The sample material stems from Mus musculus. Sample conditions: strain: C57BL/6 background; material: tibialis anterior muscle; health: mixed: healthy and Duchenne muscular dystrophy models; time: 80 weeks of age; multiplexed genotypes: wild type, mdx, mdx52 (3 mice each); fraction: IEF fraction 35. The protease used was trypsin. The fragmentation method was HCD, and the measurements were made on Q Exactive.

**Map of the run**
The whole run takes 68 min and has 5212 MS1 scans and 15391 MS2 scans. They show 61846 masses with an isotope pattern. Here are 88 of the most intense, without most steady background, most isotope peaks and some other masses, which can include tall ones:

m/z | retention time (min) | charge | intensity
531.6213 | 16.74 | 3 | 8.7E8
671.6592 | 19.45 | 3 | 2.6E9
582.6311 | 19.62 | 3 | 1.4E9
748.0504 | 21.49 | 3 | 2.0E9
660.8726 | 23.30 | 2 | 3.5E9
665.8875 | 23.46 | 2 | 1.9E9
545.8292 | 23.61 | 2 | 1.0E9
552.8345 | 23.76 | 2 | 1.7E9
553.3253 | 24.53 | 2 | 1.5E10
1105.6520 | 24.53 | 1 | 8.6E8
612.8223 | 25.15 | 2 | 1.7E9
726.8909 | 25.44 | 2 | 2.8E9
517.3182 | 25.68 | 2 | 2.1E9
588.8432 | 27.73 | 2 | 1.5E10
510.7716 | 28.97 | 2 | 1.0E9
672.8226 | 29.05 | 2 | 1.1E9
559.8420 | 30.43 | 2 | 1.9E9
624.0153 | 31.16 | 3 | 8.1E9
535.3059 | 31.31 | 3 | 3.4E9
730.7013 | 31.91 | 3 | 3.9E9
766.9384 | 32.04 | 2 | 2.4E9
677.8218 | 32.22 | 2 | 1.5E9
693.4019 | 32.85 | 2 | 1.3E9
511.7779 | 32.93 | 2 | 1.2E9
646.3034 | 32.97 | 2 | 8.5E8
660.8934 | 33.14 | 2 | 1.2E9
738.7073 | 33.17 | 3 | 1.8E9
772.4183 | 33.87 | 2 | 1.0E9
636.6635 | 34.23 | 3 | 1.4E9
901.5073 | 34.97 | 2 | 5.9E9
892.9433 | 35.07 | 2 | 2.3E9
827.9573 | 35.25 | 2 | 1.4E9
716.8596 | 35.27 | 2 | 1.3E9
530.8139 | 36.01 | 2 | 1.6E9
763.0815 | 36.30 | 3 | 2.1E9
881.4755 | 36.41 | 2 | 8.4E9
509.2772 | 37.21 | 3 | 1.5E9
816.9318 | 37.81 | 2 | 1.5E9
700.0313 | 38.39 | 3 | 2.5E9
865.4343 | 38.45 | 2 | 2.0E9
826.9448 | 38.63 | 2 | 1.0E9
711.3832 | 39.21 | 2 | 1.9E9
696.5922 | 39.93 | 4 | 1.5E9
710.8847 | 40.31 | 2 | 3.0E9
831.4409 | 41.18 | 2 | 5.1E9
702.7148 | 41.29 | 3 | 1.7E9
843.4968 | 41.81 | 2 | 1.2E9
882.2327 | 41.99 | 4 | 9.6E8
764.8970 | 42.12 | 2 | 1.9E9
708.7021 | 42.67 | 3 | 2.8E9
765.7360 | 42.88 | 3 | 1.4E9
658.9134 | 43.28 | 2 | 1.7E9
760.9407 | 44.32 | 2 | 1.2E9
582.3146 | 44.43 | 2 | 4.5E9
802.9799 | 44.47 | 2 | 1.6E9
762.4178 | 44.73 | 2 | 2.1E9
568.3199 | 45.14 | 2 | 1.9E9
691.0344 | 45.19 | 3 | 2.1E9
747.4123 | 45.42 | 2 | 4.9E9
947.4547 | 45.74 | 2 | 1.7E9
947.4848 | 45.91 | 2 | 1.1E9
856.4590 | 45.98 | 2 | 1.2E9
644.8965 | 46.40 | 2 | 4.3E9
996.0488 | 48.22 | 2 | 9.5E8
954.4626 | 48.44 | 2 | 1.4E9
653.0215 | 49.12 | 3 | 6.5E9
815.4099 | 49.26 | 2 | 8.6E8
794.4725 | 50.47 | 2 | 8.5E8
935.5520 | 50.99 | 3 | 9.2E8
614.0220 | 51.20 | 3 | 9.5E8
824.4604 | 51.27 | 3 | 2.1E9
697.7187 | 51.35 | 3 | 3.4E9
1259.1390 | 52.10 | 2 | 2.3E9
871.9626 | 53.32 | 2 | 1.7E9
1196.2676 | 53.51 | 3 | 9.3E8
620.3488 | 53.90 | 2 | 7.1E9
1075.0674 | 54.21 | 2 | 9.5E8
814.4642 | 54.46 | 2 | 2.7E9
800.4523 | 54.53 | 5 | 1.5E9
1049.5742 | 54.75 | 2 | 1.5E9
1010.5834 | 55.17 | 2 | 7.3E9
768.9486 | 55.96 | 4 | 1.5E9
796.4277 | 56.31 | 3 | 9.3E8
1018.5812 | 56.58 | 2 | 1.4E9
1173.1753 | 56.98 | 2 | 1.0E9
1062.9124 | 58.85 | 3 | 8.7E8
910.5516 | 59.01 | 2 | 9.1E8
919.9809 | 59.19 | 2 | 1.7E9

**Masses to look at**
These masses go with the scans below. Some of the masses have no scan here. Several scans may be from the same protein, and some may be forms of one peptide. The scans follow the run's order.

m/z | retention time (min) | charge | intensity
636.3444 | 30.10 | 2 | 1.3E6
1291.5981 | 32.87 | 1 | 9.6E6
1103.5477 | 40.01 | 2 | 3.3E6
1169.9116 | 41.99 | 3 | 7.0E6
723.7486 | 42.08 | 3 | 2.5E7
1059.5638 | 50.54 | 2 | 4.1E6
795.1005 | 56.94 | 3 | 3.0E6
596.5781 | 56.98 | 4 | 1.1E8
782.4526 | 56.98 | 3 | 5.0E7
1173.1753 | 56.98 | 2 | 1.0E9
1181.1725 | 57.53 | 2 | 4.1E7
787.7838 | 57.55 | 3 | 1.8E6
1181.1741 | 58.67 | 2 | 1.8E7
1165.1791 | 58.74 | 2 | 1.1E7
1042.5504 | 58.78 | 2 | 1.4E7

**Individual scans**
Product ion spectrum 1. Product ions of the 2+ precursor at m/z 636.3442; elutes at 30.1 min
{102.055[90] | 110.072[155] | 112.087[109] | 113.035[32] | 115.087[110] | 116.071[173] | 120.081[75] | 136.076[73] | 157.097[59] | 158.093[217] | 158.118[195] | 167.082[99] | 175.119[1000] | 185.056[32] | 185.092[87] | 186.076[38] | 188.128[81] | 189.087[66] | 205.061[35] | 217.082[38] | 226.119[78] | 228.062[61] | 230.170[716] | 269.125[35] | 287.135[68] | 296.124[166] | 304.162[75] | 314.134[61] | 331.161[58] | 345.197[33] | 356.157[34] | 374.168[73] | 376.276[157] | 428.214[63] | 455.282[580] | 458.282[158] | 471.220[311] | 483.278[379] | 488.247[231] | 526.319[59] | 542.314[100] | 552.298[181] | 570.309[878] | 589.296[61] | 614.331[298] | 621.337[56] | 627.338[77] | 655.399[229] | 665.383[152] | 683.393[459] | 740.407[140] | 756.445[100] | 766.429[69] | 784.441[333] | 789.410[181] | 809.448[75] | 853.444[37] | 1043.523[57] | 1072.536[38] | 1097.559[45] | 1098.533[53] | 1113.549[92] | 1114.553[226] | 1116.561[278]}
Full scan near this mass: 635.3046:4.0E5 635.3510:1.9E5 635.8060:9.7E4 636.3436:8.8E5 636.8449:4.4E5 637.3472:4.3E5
Likeliest peptide: [TMT6plex]-D[Dehydrated]GVSITPSER
Confidence: toss-up, 40%
Close rivals: another sequence or form, toss-up, 60%
From: Titin (Ttn, A2ASS6), if the peptide is right
Peak identities:
* 175.119 = y1
* 304.162 = y2
* 488.247 = y4
* 589.296 = y5
* 789.410 = y7
* 483.278 = b3
* 570.309 = b4
* 683.393 = b5
* 784.441 = b6
* 1097.559 = b9
* 158.093 = y1-NH3
* 287.135 = y2-NH3
* 374.168 = y3-NH3
* 471.220 = y4-NH3
* 552.298 = b4-H2O
* 665.383 = b5-H2O
* 766.429 = b6-H2O
* 455.282 = a3
* 542.314 = a4
* 655.399 = a5
* 756.445 = a6
* 627.338 = precursor-H2O^2
* 157.097 = internal-GV
* 167.082 = internal-PS-H2O
* 185.092 = internal-PS
* 189.087 = internal-SE-CO
* 217.082 = internal-SE
* 296.124 = internal-PSE-H2O
* 314.134 = internal-PSE
* 102.055 = immonium E
* 112.087 = immonium R-NH3
* 230.170 = cleaved tag

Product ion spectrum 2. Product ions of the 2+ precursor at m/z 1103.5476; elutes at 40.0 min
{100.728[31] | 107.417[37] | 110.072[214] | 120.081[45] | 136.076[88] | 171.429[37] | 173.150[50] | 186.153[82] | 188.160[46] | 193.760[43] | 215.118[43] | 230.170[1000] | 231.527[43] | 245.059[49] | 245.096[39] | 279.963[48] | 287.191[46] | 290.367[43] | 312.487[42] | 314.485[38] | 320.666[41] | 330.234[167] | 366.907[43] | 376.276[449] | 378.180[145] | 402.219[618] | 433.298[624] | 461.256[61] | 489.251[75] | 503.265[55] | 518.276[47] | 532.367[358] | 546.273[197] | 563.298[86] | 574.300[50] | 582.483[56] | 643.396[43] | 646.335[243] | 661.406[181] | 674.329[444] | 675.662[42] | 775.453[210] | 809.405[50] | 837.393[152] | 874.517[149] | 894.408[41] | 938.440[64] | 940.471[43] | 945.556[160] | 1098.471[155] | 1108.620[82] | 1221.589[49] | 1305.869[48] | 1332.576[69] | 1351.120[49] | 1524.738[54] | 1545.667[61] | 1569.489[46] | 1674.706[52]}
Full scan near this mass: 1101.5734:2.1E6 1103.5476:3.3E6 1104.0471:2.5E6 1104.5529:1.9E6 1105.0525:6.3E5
Likeliest peptide: [TMT6plex]-GDSGQYTC[Carbamidomethyl]YAVNEVGK[TMT6plex]
Confidence: near certain, 99%
Close rivals: -
From: Titin (Ttn, A2ASS6)
Peak identities:
* 376.276 = y1
* 433.298 = y2
* 532.367 = y3
* 661.406 = y4
* 775.453 = y5
* 874.517 = y6
* 945.556 = y7
* 1108.620 = y8
* 287.191 = b1
* 402.219 = b2
* 489.251 = b3
* 546.273 = b4
* 674.329 = b5
* 837.393 = b6
* 938.440 = b7
* 1098.471 = b8
* 1332.576 = b10
* 1545.667 = b12
* 1674.706 = b13
* 643.396 = y4-H2O
* 461.256 = a3
* 518.276 = a4
* 646.335 = a5
* 136.076 = immonium Y
* 230.170 = cleaved tag

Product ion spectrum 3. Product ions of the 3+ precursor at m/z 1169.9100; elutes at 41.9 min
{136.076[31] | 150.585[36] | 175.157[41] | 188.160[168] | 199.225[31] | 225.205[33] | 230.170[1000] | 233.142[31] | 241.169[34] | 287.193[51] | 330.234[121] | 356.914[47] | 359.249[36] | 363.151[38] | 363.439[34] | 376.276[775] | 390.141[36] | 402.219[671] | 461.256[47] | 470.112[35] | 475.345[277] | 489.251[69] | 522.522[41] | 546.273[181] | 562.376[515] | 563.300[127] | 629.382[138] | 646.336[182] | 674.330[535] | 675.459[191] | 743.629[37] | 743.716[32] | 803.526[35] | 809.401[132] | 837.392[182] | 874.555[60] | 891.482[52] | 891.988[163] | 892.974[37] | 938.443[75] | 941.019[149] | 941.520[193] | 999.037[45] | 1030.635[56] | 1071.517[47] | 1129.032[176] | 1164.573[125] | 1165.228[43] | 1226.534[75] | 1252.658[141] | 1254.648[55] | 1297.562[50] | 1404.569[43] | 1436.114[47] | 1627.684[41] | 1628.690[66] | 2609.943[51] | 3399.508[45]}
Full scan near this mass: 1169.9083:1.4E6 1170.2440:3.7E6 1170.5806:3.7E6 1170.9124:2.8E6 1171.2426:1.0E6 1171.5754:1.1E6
Likeliest peptide: [TMT6plex]-GDSGQYTC[Carbamidomethyl]QATNDVGK[TMT6plex]DMC[Carbamidomethyl]SAQLSVK[TMT6plex]
Confidence: near certain, 99%
Close rivals: -
From: Titin (Ttn, A2ASS6)
Peak identities:
* 376.276 = y1
* 475.345 = y2
* 562.376 = y3
* 675.459 = y4
* 803.526 = y5
* 874.555 = y6
* 1252.658 = y9
* 891.482 = y12^2
* 941.019 = y13^2
* 287.193 = b1
* 402.219 = b2
* 489.251 = b3
* 546.273 = b4
* 674.330 = b5
* 837.392 = b6
* 938.443 = b7
* 1226.534 = b9
* 1297.562 = b10
* 1627.684 = b13
* 359.249 = y1-NH3
* 461.256 = a3
* 646.336 = a5
* 809.401 = a6
* 629.382 = internal-DVGK[TMT6plex]
* 136.076 = immonium Y
* 230.170 = cleaved tag
* 941.520 = y13^2 M+1
* 1628.690 = b13 M+1

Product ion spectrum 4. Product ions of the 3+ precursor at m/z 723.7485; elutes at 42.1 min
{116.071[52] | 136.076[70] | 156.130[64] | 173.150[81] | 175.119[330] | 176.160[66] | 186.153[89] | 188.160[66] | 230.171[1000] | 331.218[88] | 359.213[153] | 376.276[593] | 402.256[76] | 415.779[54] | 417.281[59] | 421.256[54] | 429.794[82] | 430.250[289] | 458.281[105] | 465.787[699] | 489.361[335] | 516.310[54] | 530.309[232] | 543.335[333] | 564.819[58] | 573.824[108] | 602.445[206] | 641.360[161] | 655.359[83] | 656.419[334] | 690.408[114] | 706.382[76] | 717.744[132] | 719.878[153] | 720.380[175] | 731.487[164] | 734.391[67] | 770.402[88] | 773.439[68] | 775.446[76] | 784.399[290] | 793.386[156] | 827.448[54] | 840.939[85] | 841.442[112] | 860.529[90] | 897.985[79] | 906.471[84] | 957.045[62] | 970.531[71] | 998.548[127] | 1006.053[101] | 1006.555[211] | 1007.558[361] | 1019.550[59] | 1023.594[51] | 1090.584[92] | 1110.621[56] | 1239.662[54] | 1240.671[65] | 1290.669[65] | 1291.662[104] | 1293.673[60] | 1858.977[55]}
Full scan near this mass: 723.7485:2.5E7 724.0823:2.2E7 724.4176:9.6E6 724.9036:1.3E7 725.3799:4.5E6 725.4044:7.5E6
Likeliest peptide: [TMT6plex]-K[Succinyl]K[TMT6plex]DESYEELLK[TMT6plex]
Confidence: very likely, 90%
Close rivals: -
From: Titin (Ttn, A2ASS6)
Peak identities:
* 376.276 = y1
* 489.361 = y2
* 602.445 = y3
* 731.487 = y4
* 860.529 = y5
* 1023.594 = y6
* 1110.621 = y7
* 1239.662 = y8
* 458.281 = b1
* 465.787 = b3^2
* 530.309 = b4^2
* 573.824 = b5^2
* 655.359 = b6^2
* 719.878 = b7^2
* 784.399 = b8^2
* 840.939 = b9^2
* 564.819 = b5-H2O^2
* 717.744 = precursor-H2O^3
* 136.076 = immonium Y
* 230.171 = cleaved tag
* 720.380 = b7^2 M+1
* 841.442 = b9^2 M+1
* 1240.671 = y8 M+1

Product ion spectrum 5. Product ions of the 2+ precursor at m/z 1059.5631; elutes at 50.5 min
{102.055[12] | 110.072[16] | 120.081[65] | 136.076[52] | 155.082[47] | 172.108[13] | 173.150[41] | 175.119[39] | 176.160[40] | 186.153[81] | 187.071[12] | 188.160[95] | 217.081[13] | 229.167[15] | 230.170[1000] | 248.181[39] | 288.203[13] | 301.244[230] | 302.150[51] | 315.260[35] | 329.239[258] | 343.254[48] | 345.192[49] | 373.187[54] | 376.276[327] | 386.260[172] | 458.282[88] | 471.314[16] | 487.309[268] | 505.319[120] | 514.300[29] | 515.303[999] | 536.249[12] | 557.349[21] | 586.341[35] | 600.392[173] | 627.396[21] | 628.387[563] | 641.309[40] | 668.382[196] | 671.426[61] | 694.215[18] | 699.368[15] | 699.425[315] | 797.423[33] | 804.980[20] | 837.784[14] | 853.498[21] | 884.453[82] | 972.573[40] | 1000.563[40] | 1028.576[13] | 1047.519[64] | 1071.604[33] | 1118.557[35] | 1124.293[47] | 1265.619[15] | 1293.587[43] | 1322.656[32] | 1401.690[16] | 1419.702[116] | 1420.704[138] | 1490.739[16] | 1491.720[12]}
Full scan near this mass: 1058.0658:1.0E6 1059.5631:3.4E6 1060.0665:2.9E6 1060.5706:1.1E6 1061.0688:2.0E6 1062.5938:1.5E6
Likeliest peptide: [TMT6plex]-VGEIAPGFAYSEYEK[TMT6plex]
Confidence: near certain, 99%
Close rivals: -
From: Titin (Ttn, A2ASS6)
Peak identities:
* 376.276 = y1
* 505.319 = y2
* 668.382 = y3
* 797.423 = y4
* 884.453 = y5
* 1047.519 = y6
* 1118.557 = y7
* 1265.619 = y8
* 1322.656 = y9
* 1419.702 = y10
* 1490.739 = y11
* 329.239 = b1
* 386.260 = b2
* 515.303 = b3
* 628.387 = b4
* 699.425 = b5
* 853.498 = b7
* 1000.563 = b8
* 1071.604 = b9
* 1401.690 = y10-H2O
* 301.244 = a1
* 487.309 = a3
* 600.392 = a4
* 671.426 = a5
* 972.573 = a8
* 155.082 = internal-PG
* 187.071 = internal-GE
* 217.081 = internal-SE
* 302.150 = internal-PGF
* 373.187 = internal-APGF
* 536.249 = internal-PGFAY
* 102.055 = immonium E
* 120.081 = immonium F
* 136.076 = immonium Y
* 230.170 = cleaved tag
* 1420.704 = y10 M+1

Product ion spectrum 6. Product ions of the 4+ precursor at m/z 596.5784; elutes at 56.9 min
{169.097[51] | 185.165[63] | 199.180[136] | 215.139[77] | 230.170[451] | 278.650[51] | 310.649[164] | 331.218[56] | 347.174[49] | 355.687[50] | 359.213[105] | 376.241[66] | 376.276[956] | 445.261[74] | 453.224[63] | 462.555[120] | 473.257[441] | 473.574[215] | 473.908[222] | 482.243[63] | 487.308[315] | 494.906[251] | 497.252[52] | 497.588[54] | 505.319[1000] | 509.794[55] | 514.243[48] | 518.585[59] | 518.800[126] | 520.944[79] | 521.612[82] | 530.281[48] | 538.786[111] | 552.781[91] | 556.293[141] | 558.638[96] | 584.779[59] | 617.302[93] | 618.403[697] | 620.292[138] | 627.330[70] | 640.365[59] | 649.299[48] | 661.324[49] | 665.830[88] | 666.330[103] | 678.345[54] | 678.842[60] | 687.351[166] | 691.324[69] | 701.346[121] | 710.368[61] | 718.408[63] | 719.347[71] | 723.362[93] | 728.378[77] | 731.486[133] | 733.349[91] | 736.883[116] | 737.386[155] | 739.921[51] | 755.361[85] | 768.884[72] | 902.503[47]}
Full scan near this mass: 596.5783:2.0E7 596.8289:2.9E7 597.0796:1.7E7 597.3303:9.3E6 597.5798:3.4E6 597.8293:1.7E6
Likeliest peptide: [TMT6plex]-ENM[Oxidation]ATLTVLEPAVIIEK[TMT6plex] and a calcium ion in place of two protons (+37.947 Da), position not fixed by the fragments
Confidence: very likely, 90%
Close rivals: -
From: Titin (Ttn, A2ASS6)
Peak identities:
* 376.276 = y1
* 505.319 = y2
* 618.403 = y3
* 731.486 = y4
* 739.921 = y11^2
* 359.213 = b1
* 473.257 = b2
* 620.292 = b3
* 691.324 = b4
* 487.308 = y2-H2O
* 556.293 = b3-CH4SO
* 627.330 = b4-CH4SO
* 728.378 = b5-CH4SO
* 331.218 = a1
* 445.261 = a2
* 169.097 = internal-PA
* 215.139 = internal-TL
* 230.170 = cleaved tag

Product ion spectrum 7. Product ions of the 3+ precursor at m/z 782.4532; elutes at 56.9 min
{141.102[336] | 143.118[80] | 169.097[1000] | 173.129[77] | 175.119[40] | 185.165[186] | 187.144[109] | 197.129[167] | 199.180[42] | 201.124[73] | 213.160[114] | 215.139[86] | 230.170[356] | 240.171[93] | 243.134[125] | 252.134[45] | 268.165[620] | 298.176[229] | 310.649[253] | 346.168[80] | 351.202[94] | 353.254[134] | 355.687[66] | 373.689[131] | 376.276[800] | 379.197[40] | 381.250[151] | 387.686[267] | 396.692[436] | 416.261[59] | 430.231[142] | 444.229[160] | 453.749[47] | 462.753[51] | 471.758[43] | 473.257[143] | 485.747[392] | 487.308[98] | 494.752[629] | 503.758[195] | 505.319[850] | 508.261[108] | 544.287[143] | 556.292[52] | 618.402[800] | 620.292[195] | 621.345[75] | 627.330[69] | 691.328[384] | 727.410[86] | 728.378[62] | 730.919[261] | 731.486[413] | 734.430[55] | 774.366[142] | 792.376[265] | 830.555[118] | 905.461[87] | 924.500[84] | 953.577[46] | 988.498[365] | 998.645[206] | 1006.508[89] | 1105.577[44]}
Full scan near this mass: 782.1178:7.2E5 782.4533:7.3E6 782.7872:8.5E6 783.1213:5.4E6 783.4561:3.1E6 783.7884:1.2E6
Relative to scan 6, this peptide measures about 37.95 Da lighter. Recurring here: that scan's b2, b3, b4, y1, y2, y3 and y4.
Likeliest peptide: [TMT6plex]-ENM[Oxidation]ATLTVLEPAVIIEK[TMT6plex]
Confidence: near certain, 99%
Close rivals: -
From: Titin (Ttn, A2ASS6)
Peak identities:
* 376.276 = y1
* 505.319 = y2
* 618.402 = y3
* 731.486 = y4
* 830.555 = y5
* 998.645 = y7
* 473.257 = b2
* 620.292 = b3
* 691.328 = b4
* 792.376 = b5
* 905.461 = b6
* 1006.508 = b7
* 1105.577 = b8
* 487.308 = y2-H2O
* 556.292 = b3-CH4SO
* 627.330 = b4-CH4SO
* 728.378 = b5-CH4SO
* 774.366 = b5-H2O
* 988.498 = b7-H2O
* 268.165 = internal-PAV
* 381.250 = internal-PAVI
* 230.170 = cleaved tag

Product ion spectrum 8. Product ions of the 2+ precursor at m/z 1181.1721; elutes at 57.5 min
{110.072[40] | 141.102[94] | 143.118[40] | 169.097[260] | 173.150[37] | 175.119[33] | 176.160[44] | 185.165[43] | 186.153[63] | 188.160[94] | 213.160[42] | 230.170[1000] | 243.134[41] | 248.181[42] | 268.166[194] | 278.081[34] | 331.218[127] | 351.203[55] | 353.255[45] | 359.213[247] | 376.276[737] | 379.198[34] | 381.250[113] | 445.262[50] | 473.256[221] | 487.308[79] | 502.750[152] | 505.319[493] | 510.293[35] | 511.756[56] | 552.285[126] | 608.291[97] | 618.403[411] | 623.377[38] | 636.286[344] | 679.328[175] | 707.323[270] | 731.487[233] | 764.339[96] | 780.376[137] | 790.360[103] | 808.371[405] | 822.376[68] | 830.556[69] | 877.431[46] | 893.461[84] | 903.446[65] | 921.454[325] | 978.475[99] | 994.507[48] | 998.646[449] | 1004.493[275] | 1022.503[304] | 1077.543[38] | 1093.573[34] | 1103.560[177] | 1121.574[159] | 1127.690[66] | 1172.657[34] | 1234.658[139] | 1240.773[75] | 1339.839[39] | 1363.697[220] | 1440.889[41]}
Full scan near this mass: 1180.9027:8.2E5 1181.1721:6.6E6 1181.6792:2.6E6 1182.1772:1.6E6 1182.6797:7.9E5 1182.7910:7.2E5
Relative to scan 7, the neutral mass is about 15.99 Da heavier. Recurring here: that scan's b2, y1, y2, y3, y4, y5 and y7. Shifted by that mass: that scan's b3 to 636.286, b4 to 707.323, b5 to 808.371, b6 to 921.454, b7 to 1022.503.
Likeliest peptide: [TMT6plex]-ENM[Dioxidation]ATLTVLEPAVIIEK[TMT6plex]
Confidence: very likely, 90%
Close rivals: -
From: Titin (Ttn, A2ASS6)
Peak identities:
* 376.276 = y1
* 505.319 = y2
* 618.403 = y3
* 731.487 = y4
* 830.556 = y5
* 998.646 = y7
* 1127.690 = y8
* 1240.773 = y9
* 1339.839 = y10
* 1440.889 = y11
* 359.213 = b1
* 473.256 = b2
* 636.286 = b3
* 707.323 = b4
* 808.371 = b5
* 921.454 = b6
* 1022.503 = b7
* 1121.574 = b8
* 1234.658 = b9
* 1363.697 = b10
* 487.308 = y2-H2O
* 790.360 = b5-H2O
* 903.446 = b6-H2O
* 1004.493 = b7-H2O
* 1103.560 = b8-H2O
* 331.218 = a1
* 445.262 = a2
* 608.291 = a3
* 679.328 = a4
* 780.376 = a5
* 893.461 = a6
* 994.507 = a7
* 1093.573 = a8
* 1172.657 = precursor-NH3^2
* 141.102 = internal-PA-CO
* 169.097 = internal-PA
* 185.165 = internal-VL-CO
* 213.160 = internal-VL
* 243.134 = internal-LE
* 268.166 = internal-PAV
* 278.081 = internal-NM[Dioxidation]
* 381.250 = internal-PAVI
* 623.377 = internal-PAVIIE
* 230.170 = cleaved tag

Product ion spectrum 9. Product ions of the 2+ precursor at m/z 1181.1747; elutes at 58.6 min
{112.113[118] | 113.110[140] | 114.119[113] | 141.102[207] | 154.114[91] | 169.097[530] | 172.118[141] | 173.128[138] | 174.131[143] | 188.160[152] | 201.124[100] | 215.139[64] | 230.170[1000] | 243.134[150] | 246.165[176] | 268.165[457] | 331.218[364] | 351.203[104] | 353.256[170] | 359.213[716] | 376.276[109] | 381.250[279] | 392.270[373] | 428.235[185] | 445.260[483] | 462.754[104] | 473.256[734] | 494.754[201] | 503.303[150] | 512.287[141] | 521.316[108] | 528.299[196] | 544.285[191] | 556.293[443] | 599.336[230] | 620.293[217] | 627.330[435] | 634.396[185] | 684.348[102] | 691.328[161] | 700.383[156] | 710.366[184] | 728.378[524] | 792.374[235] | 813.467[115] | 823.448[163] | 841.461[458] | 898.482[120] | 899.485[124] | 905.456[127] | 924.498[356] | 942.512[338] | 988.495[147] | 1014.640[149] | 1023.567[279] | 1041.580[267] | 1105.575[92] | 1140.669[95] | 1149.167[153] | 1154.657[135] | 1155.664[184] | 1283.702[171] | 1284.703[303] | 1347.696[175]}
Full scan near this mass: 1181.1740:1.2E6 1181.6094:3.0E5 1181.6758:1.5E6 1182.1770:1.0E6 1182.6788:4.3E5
Likeliest peptide: unassigned

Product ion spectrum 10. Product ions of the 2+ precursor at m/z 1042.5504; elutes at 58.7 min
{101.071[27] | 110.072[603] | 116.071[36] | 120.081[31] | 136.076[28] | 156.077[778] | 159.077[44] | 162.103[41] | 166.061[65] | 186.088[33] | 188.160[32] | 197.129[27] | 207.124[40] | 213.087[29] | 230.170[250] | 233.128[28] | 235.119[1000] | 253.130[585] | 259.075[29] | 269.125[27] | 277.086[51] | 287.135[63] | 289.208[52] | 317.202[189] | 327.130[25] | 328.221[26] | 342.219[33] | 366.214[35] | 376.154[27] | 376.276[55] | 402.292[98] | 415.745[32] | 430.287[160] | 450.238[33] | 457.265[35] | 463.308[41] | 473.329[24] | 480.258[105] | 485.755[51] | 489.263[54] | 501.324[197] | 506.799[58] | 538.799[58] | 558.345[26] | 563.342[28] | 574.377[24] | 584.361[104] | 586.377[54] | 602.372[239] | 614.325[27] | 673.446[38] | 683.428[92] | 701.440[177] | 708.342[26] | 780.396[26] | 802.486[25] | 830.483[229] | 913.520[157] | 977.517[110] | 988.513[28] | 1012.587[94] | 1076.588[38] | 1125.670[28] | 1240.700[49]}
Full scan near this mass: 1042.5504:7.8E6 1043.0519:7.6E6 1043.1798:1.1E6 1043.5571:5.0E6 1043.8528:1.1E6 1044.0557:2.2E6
Likeliest peptide: [TMT6plex]-SIATVEM[Oxidation]VIDGATGQLPH
Confidence: near certain, 99%
Close rivals: -
From: Titin (Ttn, A2ASS6)
Peak identities:
* 156.077 = y1
* 253.130 = y2
* 366.214 = y3
* 780.396 = y8
* 317.202 = b1
* 430.287 = b2
* 501.324 = b3
* 602.372 = b4
* 701.440 = b5
* 830.483 = b6
* 977.517 = b7
* 1076.588 = b8
* 235.119 = y2-H2O
* 584.361 = b4-H2O
* 683.428 = b5-H2O
* 913.520 = b7-CH4SO
* 1012.587 = b8-CH4SO
* 1125.670 = b9-CH4SO
* 1240.700 = b10-CH4SO
* 289.208 = a1
* 402.292 = a2
* 473.329 = a3
* 574.377 = a4
* 673.446 = a5
* 802.486 = a6
* 159.077 = internal-TG
* 186.088 = internal-GQ
* 259.075 = internal-EM[Oxidation]-H2O
* 269.125 = internal-TGQ-H2O
* 277.086 = internal-EM[Oxidation]
* 287.135 = internal-TGQ
* 376.154 = internal-VEM[Oxidation]
* 101.071 = immonium Q
* 110.072 = immonium H
* 230.170 = cleaved tag

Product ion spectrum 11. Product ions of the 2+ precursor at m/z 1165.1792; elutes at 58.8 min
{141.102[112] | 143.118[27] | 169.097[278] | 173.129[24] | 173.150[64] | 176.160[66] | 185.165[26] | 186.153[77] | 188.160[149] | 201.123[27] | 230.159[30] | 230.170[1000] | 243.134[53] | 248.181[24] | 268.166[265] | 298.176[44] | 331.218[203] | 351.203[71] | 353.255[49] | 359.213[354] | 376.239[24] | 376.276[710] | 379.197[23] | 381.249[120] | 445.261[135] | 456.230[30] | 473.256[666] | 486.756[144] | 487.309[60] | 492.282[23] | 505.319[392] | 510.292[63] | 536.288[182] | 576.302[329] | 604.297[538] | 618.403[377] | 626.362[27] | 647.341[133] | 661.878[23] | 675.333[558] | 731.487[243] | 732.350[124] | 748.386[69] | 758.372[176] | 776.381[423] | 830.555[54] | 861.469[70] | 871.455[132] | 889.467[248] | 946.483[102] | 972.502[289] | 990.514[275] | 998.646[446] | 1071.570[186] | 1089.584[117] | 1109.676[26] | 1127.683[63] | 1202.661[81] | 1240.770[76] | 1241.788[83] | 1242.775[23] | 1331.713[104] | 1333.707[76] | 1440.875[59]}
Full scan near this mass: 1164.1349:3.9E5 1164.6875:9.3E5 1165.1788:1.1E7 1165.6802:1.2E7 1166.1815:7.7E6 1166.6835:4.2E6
Relative to scan 7, this peptide measures about 15.99 Da lighter. The peaks in common include that scan's b2, y1, y2, y3, y4, y5 and y7. Moved by the same mass: scan 7's b3 to 604.297, b4 to 675.333, b5 to 776.381, b6 to 889.467, b7 to 990.514.
Likeliest peptide: [TMT6plex]-ENMATLTVLEPAVIIEK[TMT6plex]
Confidence: near certain, 99%
Close rivals: -
From: Titin (Ttn, A2ASS6)
Peak identities:
* 376.276 = y1
* 505.319 = y2
* 618.403 = y3
* 731.487 = y4
* 830.555 = y5
* 998.646 = y7
* 1127.683 = y8
* 1240.770 = y9
* 359.213 = b1
* 473.256 = b2
* 604.297 = b3
* 675.333 = b4
* 776.381 = b5
* 889.467 = b6
* 990.514 = b7
* 1089.584 = b8
* 1202.661 = b9
* 1331.713 = b10
* 487.309 = y2-H2O
* 1109.676 = y8-H2O
* 456.230 = b2-NH3
* 758.372 = b5-H2O
* 871.455 = b6-H2O
* 972.502 = b7-H2O
* 1071.570 = b8-H2O
* 331.218 = a1
* 445.261 = a2
* 576.302 = a3
* 647.341 = a4
* 748.386 = a5
* 861.469 = a6
* 141.102 = internal-PA-CO
* 169.097 = internal-PA
* 173.129 = internal-TV-CO
* 201.123 = internal-TV
* 243.134 = internal-LE
* 268.166 = internal-PAV
* 381.249 = internal-PAVI
* 230.170 = cleaved tag

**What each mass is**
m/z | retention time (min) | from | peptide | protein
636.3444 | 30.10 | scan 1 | [TMT6plex]-D[Dehydrated]GVSITPSER (only a guess) | Ttn, if the peptide is right
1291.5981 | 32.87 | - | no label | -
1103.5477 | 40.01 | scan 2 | [TMT6plex]-GDSGQYTC[Carbamidomethyl]YAVNEVGK[TMT6plex] | Ttn
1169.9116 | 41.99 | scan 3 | [TMT6plex]-GDSGQYTC[Carbamidomethyl]QATNDVGK[TMT6plex]DMC[Carbamidomethyl]SAQLSVK[TMT6plex] | Ttn
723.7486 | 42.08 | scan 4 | [TMT6plex]-K[Succinyl]K[TMT6plex]DESYEELLK[TMT6plex] | Ttn
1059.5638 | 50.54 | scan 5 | [TMT6plex]-VGEIAPGFAYSEYEK[TMT6plex] | Ttn
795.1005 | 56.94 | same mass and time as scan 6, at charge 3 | [TMT6plex]-ENM[Oxidation]ATLTVLEPAVIIEK[TMT6plex] plus a calcium ion in place of two protons (+37.947 Da), site not determined | Ttn
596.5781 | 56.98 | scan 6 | [TMT6plex]-ENM[Oxidation]ATLTVLEPAVIIEK[TMT6plex] with a calcium ion in place of two protons (+37.947 Da) (unlocalised) | Ttn
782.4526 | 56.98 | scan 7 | [TMT6plex]-ENM[Oxidation]ATLTVLEPAVIIEK[TMT6plex] | Ttn
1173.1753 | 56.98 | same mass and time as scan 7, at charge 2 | [TMT6plex]-ENM[Oxidation]ATLTVLEPAVIIEK[TMT6plex] | Ttn
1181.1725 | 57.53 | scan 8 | [TMT6plex]-ENM[Dioxidation]ATLTVLEPAVIIEK[TMT6plex] | Ttn
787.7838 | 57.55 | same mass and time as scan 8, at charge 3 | [TMT6plex]-ENM[Dioxidation]ATLTVLEPAVIIEK[TMT6plex] | Ttn
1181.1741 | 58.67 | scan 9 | no label | -
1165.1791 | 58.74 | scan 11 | [TMT6plex]-ENMATLTVLEPAVIIEK[TMT6plex] | Ttn
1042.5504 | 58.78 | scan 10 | [TMT6plex]-SIATVEM[Oxidation]VIDGATGQLPH | Ttn

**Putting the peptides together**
- Scans 2, 3, 4, 5, 6, 7, 8, 10 and 11: 6 peptides of Titin (Ttn, A2ASS6). These scans cover residues 233-250, 1204-1218, 2028-2038, 6581-6597, 7224-7249 and 9106-9121 of its 35213 residues. Scan 1 may belong here too.